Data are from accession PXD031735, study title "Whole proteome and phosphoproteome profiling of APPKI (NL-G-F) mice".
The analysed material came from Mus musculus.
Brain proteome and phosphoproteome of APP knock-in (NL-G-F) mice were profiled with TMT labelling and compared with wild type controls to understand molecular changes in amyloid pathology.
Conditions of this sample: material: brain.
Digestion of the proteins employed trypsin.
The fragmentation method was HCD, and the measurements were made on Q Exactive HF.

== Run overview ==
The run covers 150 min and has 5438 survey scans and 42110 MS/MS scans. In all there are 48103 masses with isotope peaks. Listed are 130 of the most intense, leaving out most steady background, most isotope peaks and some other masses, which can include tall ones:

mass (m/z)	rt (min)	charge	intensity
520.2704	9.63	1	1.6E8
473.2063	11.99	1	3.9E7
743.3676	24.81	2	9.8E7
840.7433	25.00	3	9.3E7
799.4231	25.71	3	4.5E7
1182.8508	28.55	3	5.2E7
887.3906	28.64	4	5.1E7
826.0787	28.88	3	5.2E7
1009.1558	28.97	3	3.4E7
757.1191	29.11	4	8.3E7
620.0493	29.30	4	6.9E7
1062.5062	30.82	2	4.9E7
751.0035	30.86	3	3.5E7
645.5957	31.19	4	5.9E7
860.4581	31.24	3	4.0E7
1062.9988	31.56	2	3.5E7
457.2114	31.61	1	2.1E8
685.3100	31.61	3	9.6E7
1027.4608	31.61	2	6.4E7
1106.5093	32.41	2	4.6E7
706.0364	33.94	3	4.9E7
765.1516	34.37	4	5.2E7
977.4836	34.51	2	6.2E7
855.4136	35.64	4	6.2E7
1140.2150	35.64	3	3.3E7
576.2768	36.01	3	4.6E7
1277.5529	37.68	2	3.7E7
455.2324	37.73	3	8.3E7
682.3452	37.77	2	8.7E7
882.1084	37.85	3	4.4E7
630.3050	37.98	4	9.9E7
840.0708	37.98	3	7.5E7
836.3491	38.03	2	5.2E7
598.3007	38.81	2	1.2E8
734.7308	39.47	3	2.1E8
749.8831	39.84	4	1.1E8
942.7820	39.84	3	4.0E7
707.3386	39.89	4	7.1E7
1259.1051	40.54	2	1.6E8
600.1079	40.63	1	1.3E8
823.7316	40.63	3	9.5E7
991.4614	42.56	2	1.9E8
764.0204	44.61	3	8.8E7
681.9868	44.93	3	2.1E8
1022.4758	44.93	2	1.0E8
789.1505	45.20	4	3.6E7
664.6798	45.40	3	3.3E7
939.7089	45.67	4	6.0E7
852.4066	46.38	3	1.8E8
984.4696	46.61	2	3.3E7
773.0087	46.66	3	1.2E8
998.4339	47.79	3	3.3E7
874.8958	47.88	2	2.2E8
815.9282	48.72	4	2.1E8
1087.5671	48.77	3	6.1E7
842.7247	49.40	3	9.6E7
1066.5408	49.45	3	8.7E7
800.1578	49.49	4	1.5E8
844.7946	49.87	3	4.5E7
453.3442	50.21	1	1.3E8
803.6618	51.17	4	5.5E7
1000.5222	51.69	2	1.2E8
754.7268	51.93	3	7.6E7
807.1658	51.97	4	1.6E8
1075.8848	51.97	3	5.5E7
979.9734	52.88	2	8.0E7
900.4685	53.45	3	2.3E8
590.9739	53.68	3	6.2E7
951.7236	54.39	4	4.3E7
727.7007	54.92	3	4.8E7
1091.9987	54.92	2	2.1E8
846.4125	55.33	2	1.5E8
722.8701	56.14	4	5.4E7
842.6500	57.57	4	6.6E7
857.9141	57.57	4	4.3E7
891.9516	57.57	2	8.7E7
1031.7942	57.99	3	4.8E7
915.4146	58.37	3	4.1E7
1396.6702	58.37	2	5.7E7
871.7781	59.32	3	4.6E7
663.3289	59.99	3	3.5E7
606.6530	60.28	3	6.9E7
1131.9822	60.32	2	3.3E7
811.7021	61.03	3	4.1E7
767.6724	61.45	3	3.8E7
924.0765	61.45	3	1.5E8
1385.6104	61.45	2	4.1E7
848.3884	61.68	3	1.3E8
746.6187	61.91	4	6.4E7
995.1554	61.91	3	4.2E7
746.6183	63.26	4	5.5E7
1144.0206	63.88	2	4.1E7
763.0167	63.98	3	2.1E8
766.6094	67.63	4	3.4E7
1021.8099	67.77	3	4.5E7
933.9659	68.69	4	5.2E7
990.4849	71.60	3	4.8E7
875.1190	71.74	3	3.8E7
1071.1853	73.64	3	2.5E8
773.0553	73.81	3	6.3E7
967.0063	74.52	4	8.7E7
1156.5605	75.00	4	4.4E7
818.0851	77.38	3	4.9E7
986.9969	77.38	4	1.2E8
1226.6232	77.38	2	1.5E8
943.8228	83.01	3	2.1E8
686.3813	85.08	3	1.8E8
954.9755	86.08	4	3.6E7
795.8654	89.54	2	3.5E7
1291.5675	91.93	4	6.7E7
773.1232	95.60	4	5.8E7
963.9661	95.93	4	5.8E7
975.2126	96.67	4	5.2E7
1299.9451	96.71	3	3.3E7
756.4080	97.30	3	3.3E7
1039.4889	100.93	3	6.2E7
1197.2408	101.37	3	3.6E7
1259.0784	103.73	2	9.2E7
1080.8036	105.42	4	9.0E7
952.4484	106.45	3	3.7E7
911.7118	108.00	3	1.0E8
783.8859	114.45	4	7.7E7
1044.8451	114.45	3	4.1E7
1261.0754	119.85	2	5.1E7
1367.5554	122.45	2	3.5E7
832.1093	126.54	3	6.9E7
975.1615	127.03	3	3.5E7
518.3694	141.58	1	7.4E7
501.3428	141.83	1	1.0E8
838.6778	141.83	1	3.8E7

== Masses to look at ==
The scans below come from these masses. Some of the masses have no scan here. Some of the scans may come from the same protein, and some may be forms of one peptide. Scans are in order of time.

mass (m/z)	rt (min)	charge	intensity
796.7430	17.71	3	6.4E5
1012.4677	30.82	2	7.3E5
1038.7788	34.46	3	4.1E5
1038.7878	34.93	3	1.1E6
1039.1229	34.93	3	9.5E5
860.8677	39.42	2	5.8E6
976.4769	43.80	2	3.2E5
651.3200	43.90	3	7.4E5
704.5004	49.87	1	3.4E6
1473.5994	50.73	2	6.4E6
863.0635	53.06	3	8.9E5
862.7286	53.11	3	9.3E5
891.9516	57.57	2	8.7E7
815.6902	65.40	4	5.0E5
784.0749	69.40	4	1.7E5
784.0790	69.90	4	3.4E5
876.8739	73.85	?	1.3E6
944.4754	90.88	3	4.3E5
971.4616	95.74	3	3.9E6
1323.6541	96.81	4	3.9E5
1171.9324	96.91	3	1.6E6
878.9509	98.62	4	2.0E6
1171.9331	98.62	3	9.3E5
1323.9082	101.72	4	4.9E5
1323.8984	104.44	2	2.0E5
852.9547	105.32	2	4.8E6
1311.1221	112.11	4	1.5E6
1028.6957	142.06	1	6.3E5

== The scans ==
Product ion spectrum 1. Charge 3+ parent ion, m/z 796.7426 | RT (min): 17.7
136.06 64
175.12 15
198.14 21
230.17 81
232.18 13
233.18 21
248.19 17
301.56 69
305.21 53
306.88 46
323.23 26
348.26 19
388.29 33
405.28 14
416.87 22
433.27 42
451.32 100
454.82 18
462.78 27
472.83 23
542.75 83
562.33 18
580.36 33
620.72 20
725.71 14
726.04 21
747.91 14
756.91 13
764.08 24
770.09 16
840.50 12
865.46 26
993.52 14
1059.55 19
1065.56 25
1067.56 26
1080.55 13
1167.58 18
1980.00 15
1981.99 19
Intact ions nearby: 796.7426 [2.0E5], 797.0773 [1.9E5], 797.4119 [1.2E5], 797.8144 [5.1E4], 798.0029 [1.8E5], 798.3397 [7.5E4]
Fragment assignments: 451.32 y1, 305.21 cleaved tag, 433.27 b1, 580.36 y2, 865.46 y5-H3PO4, 764.08 p-H3PO4^3, 562.33 b4^2, 1167.58 y8-H3PO4, 993.52 y6-H3PO4, 747.91 b8-H3PO4^2, 405.28 a1, 1080.55 y7-H3PO4
Sequences that fit:
#1 [+304.2071]-QK[+304.2071]EESSQS[+79.9663]SEEK[+304.2071]	tentative, 55%
#2 [+304.2071]-QK[+304.2071]EESSQSS[+79.9663]EEK[+304.2071]	doubtful, 35%
#3 [+304.2071]-QK[+304.2071]EESS[+79.9663]QSSEEK[+304.2071]	doubtful, 5%
Source protein: Ankyrin-2 (Ank2, Q8C8R3)

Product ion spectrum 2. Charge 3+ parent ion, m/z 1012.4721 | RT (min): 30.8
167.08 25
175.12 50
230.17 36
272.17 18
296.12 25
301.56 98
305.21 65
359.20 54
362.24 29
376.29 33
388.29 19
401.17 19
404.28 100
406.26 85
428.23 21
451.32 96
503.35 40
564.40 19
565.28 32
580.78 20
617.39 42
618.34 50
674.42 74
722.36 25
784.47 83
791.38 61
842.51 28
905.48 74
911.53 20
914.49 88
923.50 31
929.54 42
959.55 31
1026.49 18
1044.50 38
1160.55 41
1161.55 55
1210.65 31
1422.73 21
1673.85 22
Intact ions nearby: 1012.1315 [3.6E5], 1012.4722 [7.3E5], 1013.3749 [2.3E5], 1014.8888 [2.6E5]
Fragment assignments: 404.28 b1, 674.42 b4, 305.21 cleaved tag, 791.38 y7-H3PO4, 1161.55 y11-H3PO4 M+1, 359.20 y3, 175.12 y1, 617.39 b3, 929.54 b7, 1160.55 y11-H3PO4, 503.35 b2, 376.29 a1, 565.28 y5-H3PO4, 842.51 b6, 428.23 y4-H3PO4, 580.78 y11-H3PO4^2, 911.53 b7-H2O, 401.17 int. SPSE
Sequences that fit:
#1 [+304.2071]-VVNGPASPSESTSEEPGSQPEHS[+79.9663]PSR with an M+2 precursor	fairly confident, 90%
Source protein: Kinase non-catalytic C-lobe domain-containing protein 1 (Kndc1, Q0KK55)

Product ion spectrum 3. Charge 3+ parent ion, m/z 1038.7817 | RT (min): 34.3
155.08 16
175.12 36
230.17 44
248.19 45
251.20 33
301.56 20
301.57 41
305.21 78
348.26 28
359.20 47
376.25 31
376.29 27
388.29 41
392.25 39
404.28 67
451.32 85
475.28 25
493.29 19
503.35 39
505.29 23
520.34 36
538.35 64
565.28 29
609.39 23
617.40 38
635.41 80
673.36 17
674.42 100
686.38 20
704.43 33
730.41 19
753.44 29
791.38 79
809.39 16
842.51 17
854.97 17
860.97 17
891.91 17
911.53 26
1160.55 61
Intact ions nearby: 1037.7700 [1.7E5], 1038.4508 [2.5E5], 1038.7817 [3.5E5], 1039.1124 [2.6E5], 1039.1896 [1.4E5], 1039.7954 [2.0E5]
Fragment assignments: 674.42 b4, 791.38 y7-H3PO4, 305.21 cleaved tag, 404.28 b1, 1160.55 y11-H3PO4, 359.20 y3, 503.35 b2, 617.40 b3, 175.12 y1, 565.28 y5-H3PO4, 376.29 a1, 911.53 b7-H3PO4, 842.51 b6
Sequences that fit:
#1 [+304.2071]-VVNGPAS[+79.9663]PSESTSEEPGSQPEHS[+79.9663]PSR with an M+1 precursor	leaning, 75%
Source protein: Kinase non-catalytic C-lobe domain-containing protein 1 (Kndc1, Q0KK55), if the peptide is right

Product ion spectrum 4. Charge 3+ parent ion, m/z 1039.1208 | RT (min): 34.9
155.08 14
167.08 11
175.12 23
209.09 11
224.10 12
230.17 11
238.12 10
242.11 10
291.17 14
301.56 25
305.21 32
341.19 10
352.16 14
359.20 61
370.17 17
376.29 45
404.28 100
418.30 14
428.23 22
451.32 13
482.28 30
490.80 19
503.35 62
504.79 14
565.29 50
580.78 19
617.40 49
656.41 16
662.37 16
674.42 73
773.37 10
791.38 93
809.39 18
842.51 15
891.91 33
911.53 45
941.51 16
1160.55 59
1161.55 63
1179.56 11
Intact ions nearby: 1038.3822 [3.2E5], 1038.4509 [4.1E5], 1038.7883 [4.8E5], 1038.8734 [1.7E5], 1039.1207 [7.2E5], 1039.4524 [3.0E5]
Fragment assignments: 404.28 b1, 791.38 y7-H3PO4, 674.42 b4, 1161.55 y11-H3PO4 M+1, 503.35 b2, 359.20 y3, 1160.55 y11-H3PO4, 565.29 y5-H3PO4, 617.40 b3, 376.29 a1, 911.53 b7-H3PO4, 305.21 cleaved tag, 175.12 y1, 428.23 y4-H3PO4, 580.78 y11-H3PO4^2, 370.17 int. PGSQ, 656.41 b4-H2O, 842.51 b6, 155.08 int. GP, 224.10 int. PGS-H2O, 341.19 y3-H2O, 242.11 int. PGS
Sequences that fit:
#1 [+304.2071]-VVNGPAS[+79.9663]PSESTSEEPGSQPEHS[+79.9663]PSR with an M+2 precursor	fairly confident, 85%
Source protein: Kinase non-catalytic C-lobe domain-containing protein 1 (Kndc1, Q0KK55)

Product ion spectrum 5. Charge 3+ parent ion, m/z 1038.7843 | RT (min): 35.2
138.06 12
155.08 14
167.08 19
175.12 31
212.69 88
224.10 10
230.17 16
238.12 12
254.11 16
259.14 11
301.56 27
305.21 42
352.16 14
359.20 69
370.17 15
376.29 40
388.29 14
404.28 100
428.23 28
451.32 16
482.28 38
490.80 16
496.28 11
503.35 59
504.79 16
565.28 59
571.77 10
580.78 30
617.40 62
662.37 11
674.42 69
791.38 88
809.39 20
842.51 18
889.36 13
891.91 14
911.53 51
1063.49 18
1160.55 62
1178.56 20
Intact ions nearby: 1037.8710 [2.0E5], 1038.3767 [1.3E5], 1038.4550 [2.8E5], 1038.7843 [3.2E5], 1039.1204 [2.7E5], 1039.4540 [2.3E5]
Fragment assignments: 404.28 b1, 791.38 y7-H3PO4, 359.20 y3, 674.42 b4, 617.40 b3, 1160.55 y11-H3PO4, 565.28 y5-H3PO4, 503.35 b2, 911.53 b7-H3PO4, 305.21 cleaved tag, 376.29 a1, 175.12 y1, 580.78 y11-H3PO4^2, 428.23 y4-H3PO4, 842.51 b6, 1063.49 y10-H3PO4, 370.17 int. PGSQ, 155.08 int. GP, 889.36 y7
Sequences that fit:
#1 [+304.2071]-VVNGPAS[+79.9663]PSESTSEEPGSQPEHS[+79.9663]PSR with an M+1 precursor	fairly confident, 95%
Source protein: Kinase non-catalytic C-lobe domain-containing protein 1 (Kndc1, Q0KK55)

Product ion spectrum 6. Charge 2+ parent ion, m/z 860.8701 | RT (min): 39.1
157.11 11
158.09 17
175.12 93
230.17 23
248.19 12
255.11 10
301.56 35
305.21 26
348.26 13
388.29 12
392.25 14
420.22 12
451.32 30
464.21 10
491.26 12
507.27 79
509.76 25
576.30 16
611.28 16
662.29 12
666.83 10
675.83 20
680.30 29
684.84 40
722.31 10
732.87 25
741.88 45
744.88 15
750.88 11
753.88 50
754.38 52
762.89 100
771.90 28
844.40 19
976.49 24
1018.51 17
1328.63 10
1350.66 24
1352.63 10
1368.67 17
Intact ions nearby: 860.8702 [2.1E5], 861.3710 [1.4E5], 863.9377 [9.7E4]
Fragment assignments: 175.12 y1, 507.27 b2, 680.30 y6-H3PO4, 305.21 cleaved tag, 158.09 y1-NH3, 611.28 y5, 576.30 b3-H3PO4, 392.25 b1, 157.11 y1-H2O, 464.21 y4
Sequences that fit:
#1 [+304.2071]-SDS[+79.9663]LRS[+79.9663]FSSDR	confident, 98%
Source protein: Ankyrin-2 (Ank2, Q8C8R3)

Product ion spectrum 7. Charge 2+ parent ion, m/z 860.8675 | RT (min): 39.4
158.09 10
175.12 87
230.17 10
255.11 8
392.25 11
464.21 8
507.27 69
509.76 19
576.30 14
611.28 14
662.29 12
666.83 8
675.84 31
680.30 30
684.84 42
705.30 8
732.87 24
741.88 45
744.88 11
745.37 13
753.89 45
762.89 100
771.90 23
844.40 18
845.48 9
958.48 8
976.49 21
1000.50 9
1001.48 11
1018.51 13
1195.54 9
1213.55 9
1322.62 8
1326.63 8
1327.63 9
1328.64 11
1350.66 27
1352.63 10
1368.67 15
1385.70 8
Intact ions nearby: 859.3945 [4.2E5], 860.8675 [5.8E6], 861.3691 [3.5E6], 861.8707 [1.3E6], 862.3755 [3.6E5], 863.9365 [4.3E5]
Same precursor as scan 6 and at about the same time. Shared peaks include scan 6's b1, b2, y1, y4 and y5.
Fragment assignments: 175.12 y1, 507.27 b2, 680.30 y6-H3PO4, 576.30 b3-H3PO4, 611.28 y5, 392.25 b1, 158.09 y1-NH3, 845.48 b5-H3PO4, 464.21 y4
Sequences that fit:
#1 [+304.2071]-SDS[+79.9663]LRS[+79.9663]FSSDR	confident, 98%
Source protein: Ankyrin-2 (Ank2, Q8C8R3)

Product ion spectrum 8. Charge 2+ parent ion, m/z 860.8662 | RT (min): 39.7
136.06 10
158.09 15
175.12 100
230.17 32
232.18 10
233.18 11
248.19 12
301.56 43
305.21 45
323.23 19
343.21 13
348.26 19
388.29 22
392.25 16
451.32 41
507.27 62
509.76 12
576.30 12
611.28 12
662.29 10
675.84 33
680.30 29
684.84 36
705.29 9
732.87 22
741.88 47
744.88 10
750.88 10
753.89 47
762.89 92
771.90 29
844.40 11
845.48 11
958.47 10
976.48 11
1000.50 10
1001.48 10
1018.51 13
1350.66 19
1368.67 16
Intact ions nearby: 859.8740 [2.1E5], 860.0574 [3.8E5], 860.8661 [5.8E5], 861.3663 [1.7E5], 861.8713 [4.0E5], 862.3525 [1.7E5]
The same precursor as scan 7 and at about the same time. Shared peaks include that scan's b1, b2, y1 and y5.
Fragment assignments: 175.12 y1, 507.27 b2, 305.21 cleaved tag, 680.30 y6-H3PO4, 392.25 b1, 158.09 y1-NH3, 611.28 y5, 576.30 b3-H3PO4, 845.48 b5-H3PO4
Sequences that fit:
#1 [+304.2071]-SDS[+79.9663]LRS[+79.9663]FSSDR	fairly confident, 85%
#2 [+304.2071]-SDS[+79.9663]LRSFSS[+79.9663]DR	doubtful, 5%
Source protein: Ankyrin-2 (Ank2, Q8C8R3)

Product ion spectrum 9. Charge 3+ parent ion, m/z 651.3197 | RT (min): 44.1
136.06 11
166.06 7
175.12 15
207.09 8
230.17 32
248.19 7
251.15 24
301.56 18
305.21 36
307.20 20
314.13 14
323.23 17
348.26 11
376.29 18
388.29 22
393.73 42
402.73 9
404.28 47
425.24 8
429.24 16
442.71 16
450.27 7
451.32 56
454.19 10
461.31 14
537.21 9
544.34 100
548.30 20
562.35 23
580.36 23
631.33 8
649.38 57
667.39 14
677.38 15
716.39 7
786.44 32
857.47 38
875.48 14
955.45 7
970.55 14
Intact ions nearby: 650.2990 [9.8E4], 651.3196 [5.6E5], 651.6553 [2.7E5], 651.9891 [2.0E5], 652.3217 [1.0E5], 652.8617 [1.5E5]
Fragment assignments: 544.34 b3-H3PO4, 649.38 y3-H3PO4, 451.32 y1, 404.28 b1, 393.73 y4-H3PO4^2, 857.47 b6-H3PO4, 305.21 cleaved tag, 786.44 y4-H3PO4, 251.15 int. IH, 562.35 y2-H2O, 580.36 y2, 376.29 a1, 442.71 y4^2, 461.31 b2, 970.55 b7-H3PO4, 314.13 int. PTD, 450.27 y5-H3PO4^2, 955.45 b6
Sequences that fit:
#1 [+304.2071]-VGT[+79.9663]PTDIHS[+79.9663]EK[+304.2071]	fairly confident, 85%
#2 [+304.2071]-VGTPT[+79.9663]DIHS[+79.9663]EK[+304.2071]	doubtful, 15%
Source protein: Ankyrin-2 (Ank2, Q8C8R3)

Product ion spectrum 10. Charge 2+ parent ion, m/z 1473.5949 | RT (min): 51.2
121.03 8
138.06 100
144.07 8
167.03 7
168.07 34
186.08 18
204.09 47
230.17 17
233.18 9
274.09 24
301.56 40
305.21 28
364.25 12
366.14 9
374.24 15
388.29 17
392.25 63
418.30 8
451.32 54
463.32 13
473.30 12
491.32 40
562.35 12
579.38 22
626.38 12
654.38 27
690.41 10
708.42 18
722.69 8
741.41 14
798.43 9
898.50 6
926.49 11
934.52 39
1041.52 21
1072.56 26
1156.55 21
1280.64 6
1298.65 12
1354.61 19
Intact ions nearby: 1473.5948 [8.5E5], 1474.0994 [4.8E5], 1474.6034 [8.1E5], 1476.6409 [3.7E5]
Fragment assignments: 392.25 b1, 451.32 y1, 491.32 b2, 934.52 y5, 305.21 cleaved tag, 654.38 b3, 579.38 y2, 1041.52 b7, 1156.55 b8, 1354.61 b10-H3PO4, 708.42 y3, 741.41 b4, 463.32 a2, 473.30 b2-H2O, 626.38 a3, 562.35 y2-NH3, 364.25 a1, 926.49 b6, 690.41 y3-H2O, 798.43 b5, 898.50 a6
Sequences that fit:
#1 [+304.2071]-SVYSGQDDES[+79.9663]PES[+79.9663]S[+79.9663]PEEQK[+304.2071]	fairly confident, 95%
Source protein: Ankyrin-2 (Ank2, Q8C8R3)

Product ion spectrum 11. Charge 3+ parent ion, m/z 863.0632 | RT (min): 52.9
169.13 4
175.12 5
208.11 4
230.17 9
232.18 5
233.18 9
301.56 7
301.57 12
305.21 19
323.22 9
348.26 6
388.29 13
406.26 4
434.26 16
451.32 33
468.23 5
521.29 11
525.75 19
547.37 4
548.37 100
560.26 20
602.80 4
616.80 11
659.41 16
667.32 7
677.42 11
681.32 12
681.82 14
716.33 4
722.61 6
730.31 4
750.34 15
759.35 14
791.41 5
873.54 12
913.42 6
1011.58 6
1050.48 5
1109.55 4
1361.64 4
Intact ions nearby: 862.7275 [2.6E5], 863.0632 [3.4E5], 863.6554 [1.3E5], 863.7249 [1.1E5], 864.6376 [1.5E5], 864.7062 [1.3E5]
Fragment assignments: 548.37 y2, 451.32 y1, 560.26 b7-NH3^2, 305.21 cleaved tag, 434.26 b1, 659.41 y3-H2O, 681.82 b9-NH3^2 M+1, 873.54 y5, 681.32 b9-NH3^2, 521.29 b2, 677.42 y3, 616.80 b8-NH3^2, 716.33 y9-H2O^2, 1361.64 b9-NH3, 406.26 a1
Sequences that fit:
#1 [+304.2071]-ESPC[+57.0215]RDSLES[+79.9663]S[+79.9663]PVEPK[+304.2071] with an M+2 precursor	tentative, 55%
#2 [+304.2071]-ESPC[+57.0215]RDS[+79.9663]LESS[+79.9663]PVEPK[+304.2071] with an M+2 precursor	doubtful, 5%
Source protein: Ankyrin-2 (Ank2, Q8C8R3), if the peptide is right

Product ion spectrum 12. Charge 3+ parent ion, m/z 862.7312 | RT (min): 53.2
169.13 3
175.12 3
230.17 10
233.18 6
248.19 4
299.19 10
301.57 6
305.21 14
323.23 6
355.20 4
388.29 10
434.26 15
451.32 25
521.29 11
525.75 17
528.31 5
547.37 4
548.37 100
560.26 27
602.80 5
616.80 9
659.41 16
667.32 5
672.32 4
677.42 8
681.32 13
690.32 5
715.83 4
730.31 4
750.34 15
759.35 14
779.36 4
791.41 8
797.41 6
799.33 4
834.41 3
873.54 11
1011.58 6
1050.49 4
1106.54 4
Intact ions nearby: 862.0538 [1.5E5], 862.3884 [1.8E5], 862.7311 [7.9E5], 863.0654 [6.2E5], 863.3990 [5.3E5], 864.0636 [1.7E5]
Fragment assignments: 548.37 y2, 560.26 b7-NH3^2, 451.32 y1, 659.41 y3-H2O, 434.26 b1, 305.21 cleaved tag, 681.32 b9-NH3^2, 873.54 y5, 521.29 b2, 616.80 b8-NH3^2, 677.42 y3
Sequences that fit:
#1 [+304.2071]-ESPC[+57.0215]RDSLES[+79.9663]S[+79.9663]PVEPK[+304.2071] with an M+1 precursor	doubtful, 35%
#2 [+304.2071]-ESPC[+57.0215]RDS[+79.9663]LESS[+79.9663]PVEPK[+304.2071] with an M+1 precursor	doubtful, 25%
#3 [+304.2071]-ESPC[+57.0215]RDS[+79.9663]LES[+79.9663]SPVEPK[+304.2071] with an M+1 precursor	doubtful, 5%
Source protein: Ankyrin-2 (Ank2, Q8C8R3), if the peptide is right

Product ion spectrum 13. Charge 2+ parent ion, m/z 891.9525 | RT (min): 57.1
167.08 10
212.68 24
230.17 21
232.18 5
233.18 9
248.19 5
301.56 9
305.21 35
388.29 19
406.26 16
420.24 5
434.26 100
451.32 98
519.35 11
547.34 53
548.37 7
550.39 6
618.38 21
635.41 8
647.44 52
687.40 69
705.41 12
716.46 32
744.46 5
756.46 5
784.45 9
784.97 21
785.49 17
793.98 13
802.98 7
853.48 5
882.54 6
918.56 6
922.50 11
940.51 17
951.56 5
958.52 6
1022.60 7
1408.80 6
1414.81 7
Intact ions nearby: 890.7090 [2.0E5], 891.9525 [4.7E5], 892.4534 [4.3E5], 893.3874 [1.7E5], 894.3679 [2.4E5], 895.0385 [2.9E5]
Fragment assignments: 434.26 b1, 451.32 y1, 687.40 b4-H2O, 547.34 b2, 647.44 y3, 305.21 cleaved tag, 716.46 y4-H3PO4, 618.38 b3, 406.26 a1, 705.41 b4, 519.35 a2, 784.45 b5-H2O, 550.39 y2
Sequences that fit:
#1 [+304.2071]-EIASPS[+79.9663]S[+79.9663]PVK[+304.2071]	fairly confident, 90%
#2 [+304.2071]-EIAS[+79.9663]PSS[+79.9663]PVK[+304.2071]	doubtful, 5%
Source protein: Ankyrin-2 (Ank2, Q8C8R3)

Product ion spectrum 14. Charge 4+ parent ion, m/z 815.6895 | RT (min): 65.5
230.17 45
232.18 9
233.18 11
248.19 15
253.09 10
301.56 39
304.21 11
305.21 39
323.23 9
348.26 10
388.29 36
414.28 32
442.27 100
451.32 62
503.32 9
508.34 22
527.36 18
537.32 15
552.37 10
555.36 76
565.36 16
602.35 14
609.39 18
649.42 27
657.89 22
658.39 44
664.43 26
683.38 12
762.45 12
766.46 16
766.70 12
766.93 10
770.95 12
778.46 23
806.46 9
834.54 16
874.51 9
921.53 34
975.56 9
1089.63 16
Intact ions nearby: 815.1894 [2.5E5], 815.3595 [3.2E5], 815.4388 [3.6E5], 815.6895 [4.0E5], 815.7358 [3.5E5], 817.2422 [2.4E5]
Fragment assignments: 442.27 b1, 555.36 b2, 451.32 y1, 305.21 cleaved tag, 921.53 y7, 414.28 a1, 778.46 b5-H3PO4, 508.34 y2, 609.39 y3, 527.36 a2, 1089.63 y9, 874.51 y12^2
Sequences that fit:
#1 [+304.2071]-HLPGS[+79.9663]PSIRT[+79.9663]PEK[+304.2071]PAPGSATGK[+304.2071] with an M+2 precursor	leaning, 65%
#2 [+304.2071]-HLPGS[+79.9663]PS[+79.9663]IRTPEK[+304.2071]PAPGSATGK[+304.2071] with an M+2 precursor	doubtful, 20%
#3 [+304.2071]-HLPGSPS[+79.9663]IRT[+79.9663]PEK[+304.2071]PAPGSATGK[+304.2071] with an M+2 precursor	doubtful, 5%
Source protein: Ankyrin-2 (Ank2, Q8C8R3)

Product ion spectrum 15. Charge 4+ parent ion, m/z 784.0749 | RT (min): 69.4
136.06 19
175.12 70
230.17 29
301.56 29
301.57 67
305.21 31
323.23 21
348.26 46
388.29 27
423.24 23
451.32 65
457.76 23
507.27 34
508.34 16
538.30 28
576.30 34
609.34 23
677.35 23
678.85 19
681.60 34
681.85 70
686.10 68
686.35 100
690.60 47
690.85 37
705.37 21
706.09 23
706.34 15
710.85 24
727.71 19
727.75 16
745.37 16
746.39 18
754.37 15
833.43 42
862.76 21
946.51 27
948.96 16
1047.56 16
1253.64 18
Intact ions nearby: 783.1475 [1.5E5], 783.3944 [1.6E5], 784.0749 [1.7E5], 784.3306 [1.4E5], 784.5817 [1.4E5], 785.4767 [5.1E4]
Fragment assignments: 175.12 y1, 833.43 y7, 507.27 b2, 576.30 b3-H3PO4, 305.21 cleaved tag, 538.30 y4, 946.51 y8, 423.24 b5-H3PO4^2, 609.34 y5, 705.37 y12-H3PO4^2, 1253.64 y11-H3PO4, 746.39 y6, 1047.56 y9
Sequences that fit:
#1 [+304.2071]-SDS[+79.9663]LRS[+79.9663]FSS[+79.9663]DRS[+79.9663]HTLSHASYLR	doubtful, 30%
#2 [+304.2071]-SDS[+79.9663]LRS[+79.9663]FS[+79.9663]SDRS[+79.9663]HTLSHASYLR	doubtful, 30%
#3 [+304.2071]-SDS[+79.9663]LRSFS[+79.9663]S[+79.9663]DRS[+79.9663]HTLSHASYLR	doubtful, 25%
Source protein: Ankyrin-2 (Ank2, Q8C8R3)

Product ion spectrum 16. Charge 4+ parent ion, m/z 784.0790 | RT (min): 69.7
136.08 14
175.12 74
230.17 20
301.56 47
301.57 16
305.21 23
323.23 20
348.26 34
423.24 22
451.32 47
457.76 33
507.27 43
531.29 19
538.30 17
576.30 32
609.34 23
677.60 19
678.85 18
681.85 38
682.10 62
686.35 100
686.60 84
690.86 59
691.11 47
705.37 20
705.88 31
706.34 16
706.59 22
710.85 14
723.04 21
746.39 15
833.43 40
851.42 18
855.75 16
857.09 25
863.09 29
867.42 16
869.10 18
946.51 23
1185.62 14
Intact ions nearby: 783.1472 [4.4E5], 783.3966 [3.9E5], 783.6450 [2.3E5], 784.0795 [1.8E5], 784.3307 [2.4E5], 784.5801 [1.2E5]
Fragment assignments: 175.12 y1, 507.27 b2, 833.43 y7, 576.30 b3-H3PO4, 705.88 y12-H3PO4^2 M+1, 609.34 y5, 946.51 y8, 305.21 cleaved tag, 423.24 b5-H3PO4^2, 705.37 y12-H3PO4^2, 538.30 y4, 746.39 y6, 136.08 Imm-Y
Sequences that fit:
#1 [+304.2071]-SDS[+79.9663]LRS[+79.9663]FSS[+79.9663]DRS[+79.9663]HTLSHASYLR	doubtful, 15%
#2 [+304.2071]-SDS[+79.9663]LRS[+79.9663]FS[+79.9663]SDRS[+79.9663]HTLSHASYLR	doubtful, 15%
#3 [+304.2071]-SDS[+79.9663]LRSFS[+79.9663]S[+79.9663]DRS[+79.9663]HTLSHASYLR	doubtful, 15%
#4 [+304.2071]-SDS[+79.9663]LRS[+79.9663]FS[+79.9663]SDRSHT[+79.9663]LSHASYLR	doubtful, 15%
Source protein: Ankyrin-2 (Ank2, Q8C8R3), if the peptide is right

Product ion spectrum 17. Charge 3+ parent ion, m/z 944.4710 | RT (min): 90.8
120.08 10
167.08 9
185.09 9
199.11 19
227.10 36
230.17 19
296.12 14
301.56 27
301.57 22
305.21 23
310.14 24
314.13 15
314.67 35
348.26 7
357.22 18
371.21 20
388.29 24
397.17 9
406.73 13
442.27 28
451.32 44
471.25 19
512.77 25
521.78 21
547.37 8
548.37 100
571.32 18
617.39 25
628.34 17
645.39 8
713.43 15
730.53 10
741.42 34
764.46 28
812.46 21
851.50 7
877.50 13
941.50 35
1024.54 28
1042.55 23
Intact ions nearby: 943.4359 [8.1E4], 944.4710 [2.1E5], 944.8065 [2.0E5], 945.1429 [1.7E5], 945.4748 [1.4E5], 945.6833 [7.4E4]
Fragment assignments: 548.37 y2, 451.32 y1, 227.10 int. PE, 314.67 b3^2, 941.50 b6, 741.42 b4, 764.46 y4-H3PO4, 1024.54 b7-H2O, 442.27 b1, 512.77 b7-H2O^2, 617.39 y3-H3PO4, 1042.55 b7, 305.21 cleaved tag, 521.78 b7^2, 812.46 b5, 371.21 b4^2, 471.25 b6^2, 199.11 int. TP, 571.32 b2, 628.34 b3, 314.13 int. SPE, 713.43 a4, 296.12 int. SPE-H2O, 406.73 b5^2, 120.08 Imm-F, 167.08 int. SP-H2O, 185.09 int. SP, 851.50 y5-H3PO4
Sequences that fit:
#1 [+304.2071]-HEGLAETPETSPESLSFS[+79.9663]PK[+304.2071]	confident, 99%
Source protein: Ankyrin-2 (Ank2, Q8C8R3)

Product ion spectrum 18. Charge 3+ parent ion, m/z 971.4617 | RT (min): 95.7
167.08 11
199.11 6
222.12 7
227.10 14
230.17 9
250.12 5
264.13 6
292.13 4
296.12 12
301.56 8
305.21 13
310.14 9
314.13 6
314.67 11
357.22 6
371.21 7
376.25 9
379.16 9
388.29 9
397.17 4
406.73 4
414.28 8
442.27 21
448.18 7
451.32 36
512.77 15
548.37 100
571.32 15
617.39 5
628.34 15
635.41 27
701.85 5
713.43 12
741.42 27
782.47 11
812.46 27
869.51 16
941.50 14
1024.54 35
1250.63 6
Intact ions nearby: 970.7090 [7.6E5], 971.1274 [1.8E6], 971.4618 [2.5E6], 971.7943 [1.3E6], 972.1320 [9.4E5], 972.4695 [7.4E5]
Fragment assignments: 548.37 y2, 451.32 y1, 1024.54 b7-H3PO4, 741.42 b4, 812.46 b5, 635.41 y3, 442.27 b1, 869.51 y5, 628.34 b3, 571.32 b2, 512.77 b7-H3PO4^2, 941.50 b6, 227.10 int. PE, 305.21 cleaved tag, 713.43 a4, 296.12 int. PES-H2O, 314.67 b3^2, 782.47 y4, 414.28 a1, 371.21 b4^2, 199.11 int. PE-CO, 314.13 int. PES, 1250.63 b9-H3PO4, 617.39 y3-H2O, 406.73 b5^2
Sequences that fit:
#1 [+304.2071]-HEGLAET[+79.9663]PETS[+79.9663]PESLSFSPK[+304.2071] with an M+1 precursor	leaning, 70%
#2 [+304.2071]-HEGLAET[+79.9663]PETSPES[+79.9663]LSFSPK[+304.2071] with an M+1 precursor	doubtful, 15%
#3 [+304.2071]-HEGLAET[+79.9663]PET[+79.9663]SPESLSFSPK[+304.2071] with an M+1 precursor	doubtful, 10%
Source protein: Ankyrin-2 (Ank2, Q8C8R3)

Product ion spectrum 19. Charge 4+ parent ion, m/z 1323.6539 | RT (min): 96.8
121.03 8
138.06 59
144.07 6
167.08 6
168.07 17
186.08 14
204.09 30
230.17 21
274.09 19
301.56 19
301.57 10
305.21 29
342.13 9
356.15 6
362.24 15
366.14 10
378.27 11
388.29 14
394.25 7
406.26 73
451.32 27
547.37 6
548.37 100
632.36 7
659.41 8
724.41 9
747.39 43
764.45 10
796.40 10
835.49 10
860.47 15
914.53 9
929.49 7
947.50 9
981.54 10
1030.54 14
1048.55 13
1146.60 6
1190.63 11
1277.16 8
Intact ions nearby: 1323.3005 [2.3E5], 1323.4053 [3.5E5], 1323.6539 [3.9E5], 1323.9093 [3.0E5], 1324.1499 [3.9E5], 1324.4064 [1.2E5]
Fragment assignments: 548.37 y2, 406.26 b1, 747.39 b4, 305.21 cleaved tag, 451.32 y1, 860.47 b5, 1030.54 b7-H2O, 1048.55 b7, 1190.63 y8, 378.27 a1, 981.54 b13^2, 764.45 y4, 835.49 y5, 914.53 int. PPEGTK[+304.2071], 947.50 b6, 342.13 int. PED, 659.41 y3-H2O, 632.36 b3, 929.49 b6-H2O, 356.15 int. EPE
Sequences that fit:
#1 [+304.2071]-TPEDISTPPEGTK[+304.2071]PC[+57.0215]LQT[+79.9663]PVTSERGS[+79.9663]PIVQEPEEASEPK[+304.2071] with an M+1 precursor	tentative, 40%
#2 [+304.2071]-TPEDISTPPEGTK[+304.2071]PC[+57.0215]LQTPVTS[+79.9663]ERGS[+79.9663]PIVQEPEEASEPK[+304.2071] with an M+1 precursor	doubtful, 15%
#3 [+304.2071]-TPEDISTPPEGTK[+304.2071]PC[+57.0215]LQT[+79.9663]PVTS[+79.9663]ERGSPIVQEPEEASEPK[+304.2071] with an M+1 precursor	doubtful, 10%
#4 [+304.2071]-TPEDISTPPEGTK[+304.2071]PC[+57.0215]LQTPVT[+79.9663]SERGS[+79.9663]PIVQEPEEASEPK[+304.2071] with an M+1 precursor	doubtful, 10%
Source protein: Ankyrin-2 (Ank2, Q8C8R3), if the peptide is right

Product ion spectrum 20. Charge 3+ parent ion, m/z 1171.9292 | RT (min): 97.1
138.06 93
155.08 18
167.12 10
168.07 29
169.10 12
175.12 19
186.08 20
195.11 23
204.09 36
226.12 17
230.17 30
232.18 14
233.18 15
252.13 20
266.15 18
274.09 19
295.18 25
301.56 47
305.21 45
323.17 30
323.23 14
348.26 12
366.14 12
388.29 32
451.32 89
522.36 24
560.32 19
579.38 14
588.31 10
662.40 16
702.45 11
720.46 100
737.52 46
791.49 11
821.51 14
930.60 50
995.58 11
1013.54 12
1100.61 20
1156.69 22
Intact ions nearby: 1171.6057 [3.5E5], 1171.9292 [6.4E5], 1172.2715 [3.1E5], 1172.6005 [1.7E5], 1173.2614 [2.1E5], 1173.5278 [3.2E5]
Fragment assignments: 720.46 y4, 451.32 y1, 930.60 y6, 737.52 b1, 305.21 cleaved tag, 522.36 y2, 1156.69 y8, 791.49 y12^2, 702.45 y4-H2O
Sequences that fit:
#1 [+304.2071]-K[+304.2071]GS[+79.9663]SEES[+79.9663]VDEDRGLVPEPLPTAK[+304.2071] with an M+1 precursor	doubtful, 35%
#2 [+304.2071]-K[+304.2071]GS[+79.9663]S[+79.9663]EESVDEDRGLVPEPLPTAK[+304.2071] with an M+1 precursor	doubtful, 30%
#3 [+304.2071]-K[+304.2071]GSS[+79.9663]EES[+79.9663]VDEDRGLVPEPLPTAK[+304.2071] with an M+1 precursor	doubtful, 25%
Source protein: Ankyrin-2 (Ank2, Q8C8R3)

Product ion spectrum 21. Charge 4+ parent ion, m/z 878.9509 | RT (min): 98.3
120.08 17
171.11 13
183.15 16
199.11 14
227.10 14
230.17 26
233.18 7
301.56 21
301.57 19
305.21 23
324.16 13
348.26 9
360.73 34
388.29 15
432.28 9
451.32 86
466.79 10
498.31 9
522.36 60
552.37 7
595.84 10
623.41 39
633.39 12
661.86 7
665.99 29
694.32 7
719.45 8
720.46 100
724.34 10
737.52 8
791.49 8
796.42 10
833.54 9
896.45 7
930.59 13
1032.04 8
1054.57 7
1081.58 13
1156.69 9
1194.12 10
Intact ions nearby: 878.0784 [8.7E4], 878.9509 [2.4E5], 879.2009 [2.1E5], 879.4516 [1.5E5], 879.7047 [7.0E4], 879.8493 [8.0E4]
Fragment assignments: 720.46 y4, 451.32 y1, 522.36 y2, 623.41 y3, 360.73 y4^2, 305.21 cleaved tag, 227.10 int. PE, 199.11 int. PT, 930.59 y6, 324.16 int. PEP, 171.11 int. GL, 432.28 b3-H3PO4^2, 833.54 y5, 1156.69 y8, 791.49 y12^2, 737.52 b1
Sequences that fit:
#1 [+304.2071]-K[+304.2071]GS[+79.9663]SEES[+79.9663]VDEDRGLVPEPLPTAK[+304.2071]	tentative, 45%
#2 [+304.2071]-K[+304.2071]GS[+79.9663]S[+79.9663]EESVDEDRGLVPEPLPTAK[+304.2071]	tentative, 40%
Source protein: Ankyrin-2 (Ank2, Q8C8R3)

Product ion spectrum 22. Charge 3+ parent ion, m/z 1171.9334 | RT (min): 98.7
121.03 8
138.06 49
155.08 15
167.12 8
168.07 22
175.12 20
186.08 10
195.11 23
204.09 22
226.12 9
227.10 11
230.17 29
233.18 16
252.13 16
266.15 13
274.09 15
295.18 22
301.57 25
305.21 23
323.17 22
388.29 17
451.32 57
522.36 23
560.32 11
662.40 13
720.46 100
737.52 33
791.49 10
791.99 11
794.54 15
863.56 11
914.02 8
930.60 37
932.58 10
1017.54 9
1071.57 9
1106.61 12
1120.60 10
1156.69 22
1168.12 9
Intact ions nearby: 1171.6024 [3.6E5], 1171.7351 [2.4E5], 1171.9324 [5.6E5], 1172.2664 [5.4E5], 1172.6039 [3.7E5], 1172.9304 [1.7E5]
Fragment assignments: 720.46 y4, 451.32 y1, 930.60 y6, 737.52 b1, 522.36 y2, 305.21 cleaved tag, 1156.69 y8, 794.54 b2, 863.56 b3-H3PO4, 791.99 y12^2 M+1, 791.49 y12^2
Sequences that fit:
#1 [+304.2071]-K[+304.2071]GS[+79.9663]S[+79.9663]EESVDEDRGLVPEPLPTAK[+304.2071] with an M+1 precursor	tentative, 40%
#2 [+304.2071]-K[+304.2071]GS[+79.9663]SEES[+79.9663]VDEDRGLVPEPLPTAK[+304.2071] with an M+1 precursor	doubtful, 30%
#3 [+304.2071]-K[+304.2071]GSS[+79.9663]EES[+79.9663]VDEDRGLVPEPLPTAK[+304.2071] with an M+1 precursor	doubtful, 20%
Source protein: Ankyrin-2 (Ank2, Q8C8R3)

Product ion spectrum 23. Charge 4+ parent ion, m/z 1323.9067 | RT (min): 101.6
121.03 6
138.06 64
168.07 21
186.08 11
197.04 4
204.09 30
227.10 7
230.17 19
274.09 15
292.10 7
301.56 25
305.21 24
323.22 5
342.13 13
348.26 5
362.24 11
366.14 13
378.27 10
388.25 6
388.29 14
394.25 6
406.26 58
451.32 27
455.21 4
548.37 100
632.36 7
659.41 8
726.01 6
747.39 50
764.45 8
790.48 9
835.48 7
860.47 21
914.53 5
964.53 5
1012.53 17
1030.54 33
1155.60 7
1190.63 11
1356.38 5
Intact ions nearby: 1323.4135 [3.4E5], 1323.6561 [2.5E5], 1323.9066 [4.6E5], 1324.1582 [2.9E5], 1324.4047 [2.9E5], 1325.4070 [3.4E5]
Fragment assignments: 548.37 y2, 406.26 b1, 747.39 b4, 1030.54 b7-H3PO4, 451.32 y1, 305.21 cleaved tag, 860.47 b5, 342.13 int. PED, 1190.63 y8, 378.27 a1, 764.45 y4, 659.41 y3-H2O, 632.36 b3, 835.48 y5, 227.10 int. PE, 914.53 int. PPEGTK[+304.2071], 964.53 y6, 455.21 int. PEDI
Sequences that fit:
#1 [+304.2071]-TPEDIST[+79.9663]PPEGTK[+304.2071]PC[+57.0215]LQTPVTSERGS[+79.9663]PIVQEPEEASEPK[+304.2071] with an M+2 precursor	doubtful, 25%
#2 [+304.2071]-TPEDIST[+79.9663]PPEGTK[+304.2071]PC[+57.0215]LQT[+79.9663]PVTSERGSPIVQEPEEASEPK[+304.2071] with an M+2 precursor	doubtful, 15%
#3 [+304.2071]-TPEDIS[+79.9663]TPPEGTK[+304.2071]PC[+57.0215]LQTPVTSERGS[+79.9663]PIVQEPEEASEPK[+304.2071] with an M+2 precursor	doubtful, 10%
#4 [+304.2071]-TPEDIS[+79.9663]TPPEGTK[+304.2071]PC[+57.0215]LQT[+79.9663]PVTSERGSPIVQEPEEASEPK[+304.2071] with an M+2 precursor	doubtful, 5%
Source protein: Ankyrin-2 (Ank2, Q8C8R3), if the peptide is right

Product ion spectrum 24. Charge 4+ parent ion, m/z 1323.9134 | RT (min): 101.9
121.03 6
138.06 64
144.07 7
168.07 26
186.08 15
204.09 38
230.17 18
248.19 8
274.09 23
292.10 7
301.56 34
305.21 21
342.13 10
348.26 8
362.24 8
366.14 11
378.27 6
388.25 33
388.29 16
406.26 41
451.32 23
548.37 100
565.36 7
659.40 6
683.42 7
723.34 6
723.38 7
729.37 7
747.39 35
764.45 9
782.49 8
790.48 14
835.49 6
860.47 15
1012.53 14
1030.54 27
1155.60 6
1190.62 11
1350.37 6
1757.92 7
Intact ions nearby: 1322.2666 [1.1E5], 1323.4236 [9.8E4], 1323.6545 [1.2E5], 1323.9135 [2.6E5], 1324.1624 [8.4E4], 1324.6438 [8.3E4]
Fragment assignments: 548.37 y2, 406.26 b1, 747.39 b4, 1030.54 b7-H3PO4, 451.32 y1, 305.21 cleaved tag, 860.47 b5, 1190.62 y8, 342.13 int. PED, 764.45 y4, 729.37 b4-H2O, 659.40 y3-H2O, 378.27 a1, 835.49 y5
Sequences that fit:
#1 [+304.2071]-TPEDIST[+79.9663]PPEGTK[+304.2071]PC[+57.0215]LQTPVTSERGS[+79.9663]PIVQEPEEASEPK[+304.2071] with an M+2 precursor	doubtful, 15%
#2 [+304.2071]-TPEDIST[+79.9663]PPEGTK[+304.2071]PC[+57.0215]LQT[+79.9663]PVTSERGSPIVQEPEEASEPK[+304.2071] with an M+2 precursor	doubtful, 10%
#3 [+304.2071]-TPEDIS[+79.9663]TPPEGTK[+304.2071]PC[+57.0215]LQTPVTSERGS[+79.9663]PIVQEPEEASEPK[+304.2071] with an M+2 precursor	doubtful, 10%
#4 [+304.2071]-TPEDIS[+79.9663]TPPEGTK[+304.2071]PC[+57.0215]LQT[+79.9663]PVTSERGSPIVQEPEEASEPK[+304.2071] with an M+2 precursor	doubtful, 5%
Source protein: Ankyrin-2 (Ank2, Q8C8R3), if the peptide is right

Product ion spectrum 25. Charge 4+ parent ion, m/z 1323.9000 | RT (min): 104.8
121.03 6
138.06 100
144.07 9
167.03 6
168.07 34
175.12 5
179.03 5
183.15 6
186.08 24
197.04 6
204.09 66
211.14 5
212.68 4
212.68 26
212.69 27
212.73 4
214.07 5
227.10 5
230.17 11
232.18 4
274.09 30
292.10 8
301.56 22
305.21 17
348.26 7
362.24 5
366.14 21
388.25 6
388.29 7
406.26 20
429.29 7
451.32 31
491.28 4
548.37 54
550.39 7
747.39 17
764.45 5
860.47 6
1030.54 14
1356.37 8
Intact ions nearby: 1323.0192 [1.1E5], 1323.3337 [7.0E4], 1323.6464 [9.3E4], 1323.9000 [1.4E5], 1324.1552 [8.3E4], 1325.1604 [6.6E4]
Fragment assignments: 548.37 y2, 451.32 y1, 406.26 b1, 305.21 cleaved tag, 747.39 b4, 1030.54 b7-H3PO4, 860.47 b5, 764.45 y4
Sequences that fit:
#1 [+304.2071]-TPEDIST[+79.9663]PPEGTK[+304.2071]PC[+57.0215]LQTPVTSERGS[+79.9663]PIVQEPEEASEPK[+304.2071] with an M+2 precursor	doubtful, 15%
#2 [+304.2071]-TPEDIST[+79.9663]PPEGTK[+304.2071]PC[+57.0215]LQT[+79.9663]PVTSERGSPIVQEPEEASEPK[+304.2071] with an M+2 precursor	doubtful, 10%
#3 [+304.2071]-TPEDIS[+79.9663]TPPEGTK[+304.2071]PC[+57.0215]LQTPVTSERGS[+79.9663]PIVQEPEEASEPK[+304.2071] with an M+2 precursor	doubtful, 10%
Source protein: Ankyrin-2 (Ank2, Q8C8R3), if the peptide is right

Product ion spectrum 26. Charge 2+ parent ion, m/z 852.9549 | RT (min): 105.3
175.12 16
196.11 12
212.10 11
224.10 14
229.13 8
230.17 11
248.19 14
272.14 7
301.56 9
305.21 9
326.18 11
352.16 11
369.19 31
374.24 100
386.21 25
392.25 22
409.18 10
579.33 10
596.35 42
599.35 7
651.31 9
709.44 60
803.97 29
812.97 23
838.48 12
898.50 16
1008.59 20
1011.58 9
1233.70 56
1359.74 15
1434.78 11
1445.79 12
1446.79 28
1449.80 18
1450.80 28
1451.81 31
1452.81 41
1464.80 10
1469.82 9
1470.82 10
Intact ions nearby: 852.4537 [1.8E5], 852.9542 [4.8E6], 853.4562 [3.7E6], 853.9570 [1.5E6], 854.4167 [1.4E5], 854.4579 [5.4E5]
Fragment assignments: 709.44 y6, 1233.70 y11, 596.35 y5, 369.19 y3-NH3, 803.97 p-H3PO4^2, 386.21 y3, 1008.59 y9, 898.50 b6-H3PO4, 175.12 y1, 838.48 y7, 212.10 int. PN, 579.33 y5-NH3, 1011.58 b7-H3PO4, 305.21 cleaved tag, 272.14 y2-NH3, 599.35 b3-H3PO4
Sequences that fit:
#1 [+304.2071]-S[+79.9663]PQGLELPLPNR	confident, 99%
Source protein: Ankyrin-2 (Ank2, Q8C8R3)

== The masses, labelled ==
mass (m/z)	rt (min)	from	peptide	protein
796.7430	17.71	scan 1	[+304.2071]-QK[+304.2071]EESSQS[+79.9663]SEEK[+304.2071] (site uncertain)	Ank2
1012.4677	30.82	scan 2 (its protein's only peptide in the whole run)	[+304.2071]-VVNGPASPSESTSEEPGSQPEHS[+79.9663]PSR with an M+2 precursor	Kndc1 (rests on one peptide)
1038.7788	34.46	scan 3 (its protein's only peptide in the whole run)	[+304.2071]-VVNGPAS[+79.9663]PSESTSEEPGSQPEHS[+79.9663]PSR with an M+1 precursor (uncertain)	Kndc1, if the peptide is right (rests on one peptide)
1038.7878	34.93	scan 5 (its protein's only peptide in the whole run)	[+304.2071]-VVNGPAS[+79.9663]PSESTSEEPGSQPEHS[+79.9663]PSR with an M+1 precursor	Kndc1 (rests on one peptide)
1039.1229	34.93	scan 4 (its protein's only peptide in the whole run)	[+304.2071]-VVNGPAS[+79.9663]PSESTSEEPGSQPEHS[+79.9663]PSR with an M+2 precursor	Kndc1 (rests on one peptide)
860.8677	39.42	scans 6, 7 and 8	[+304.2071]-SDS[+79.9663]LRS[+79.9663]FSSDR	Ank2
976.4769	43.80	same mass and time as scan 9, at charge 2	[+304.2071]-VGT[+79.9663]PTDIHS[+79.9663]EK[+304.2071] (site uncertain)	Ank2
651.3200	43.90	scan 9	[+304.2071]-VGT[+79.9663]PTDIHS[+79.9663]EK[+304.2071] (site uncertain)	Ank2
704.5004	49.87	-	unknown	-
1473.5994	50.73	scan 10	[+304.2071]-SVYSGQDDES[+79.9663]PES[+79.9663]S[+79.9663]PEEQK[+304.2071]	Ank2
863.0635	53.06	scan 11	[+304.2071]-ESPC[+57.0215]RDSLES[+79.9663]S[+79.9663]PVEPK[+304.2071] with an M+2 precursor (uncertain)	Ank2, if the peptide is right
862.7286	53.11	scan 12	[+304.2071]-ESPC[+57.0215]RDSLES[+79.9663]S[+79.9663]PVEPK[+304.2071] with an M+1 precursor (only a guess)	Ank2, if the peptide is right
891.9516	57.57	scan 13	[+304.2071]-EIASPS[+79.9663]S[+79.9663]PVK[+304.2071] (site uncertain)	Ank2
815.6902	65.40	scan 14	[+304.2071]-HLPGS[+79.9663]PSIRT[+79.9663]PEK[+304.2071]PAPGSATGK[+304.2071] with an M+2 precursor (site uncertain)	Ank2
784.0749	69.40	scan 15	[+304.2071]-SDS[+79.9663]LRS[+79.9663]FSS[+79.9663]DRS[+79.9663]HTLSHASYLR (site uncertain)	Ank2
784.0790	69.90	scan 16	[+304.2071]-SDS[+79.9663]LRS[+79.9663]FSS[+79.9663]DRS[+79.9663]HTLSHASYLR (only a guess)	Ank2, if the peptide is right
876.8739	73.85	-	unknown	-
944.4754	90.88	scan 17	[+304.2071]-HEGLAETPETSPESLSFS[+79.9663]PK[+304.2071]	Ank2
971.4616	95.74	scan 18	[+304.2071]-HEGLAET[+79.9663]PETS[+79.9663]PESLSFSPK[+304.2071] with an M+1 precursor (site uncertain)	Ank2
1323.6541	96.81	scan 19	[+304.2071]-TPEDISTPPEGTK[+304.2071]PC[+57.0215]LQT[+79.9663]PVTSERGS[+79.9663]PIVQEPEEASEPK[+304.2071] with an M+1 precursor (only a guess)	Ank2, if the peptide is right
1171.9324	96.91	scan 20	[+304.2071]-K[+304.2071]GS[+79.9663]SEES[+79.9663]VDEDRGLVPEPLPTAK[+304.2071] with an M+1 precursor (site uncertain)	Ank2
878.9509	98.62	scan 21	[+304.2071]-K[+304.2071]GS[+79.9663]SEES[+79.9663]VDEDRGLVPEPLPTAK[+304.2071] (site uncertain)	Ank2
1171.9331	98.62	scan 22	[+304.2071]-K[+304.2071]GS[+79.9663]S[+79.9663]EESVDEDRGLVPEPLPTAK[+304.2071] with an M+1 precursor (site uncertain)	Ank2
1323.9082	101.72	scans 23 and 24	[+304.2071]-TPEDIST[+79.9663]PPEGTK[+304.2071]PC[+57.0215]LQTPVTSERGS[+79.9663]PIVQEPEEASEPK[+304.2071] with an M+2 precursor (only a guess)	Ank2, if the peptide is right
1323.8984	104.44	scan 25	[+304.2071]-TPEDIST[+79.9663]PPEGTK[+304.2071]PC[+57.0215]LQTPVTSERGS[+79.9663]PIVQEPEEASEPK[+304.2071] with an M+2 precursor (only a guess)	Ank2, if the peptide is right
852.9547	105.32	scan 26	[+304.2071]-S[+79.9663]PQGLELPLPNR	Ank2
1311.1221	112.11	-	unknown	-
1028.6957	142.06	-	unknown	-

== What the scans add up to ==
- Scans 1, 6, 7, 8, 9, 10, 13, 14, 15, 17, 18, 20, 21, 22 and 26: 10 peptides of Ankyrin-2 (Ank2, Q8C8R3). These scans cover residues 896-917, 1681-1692, 1697-1719, 1896-1917, 2196-2215, 2230-2240, 2364-2375, 2821-2830 and 3217-3235 of its 3898 residues. Scans 11, 12, 16, 19, 23, 24 and 25 may belong here too.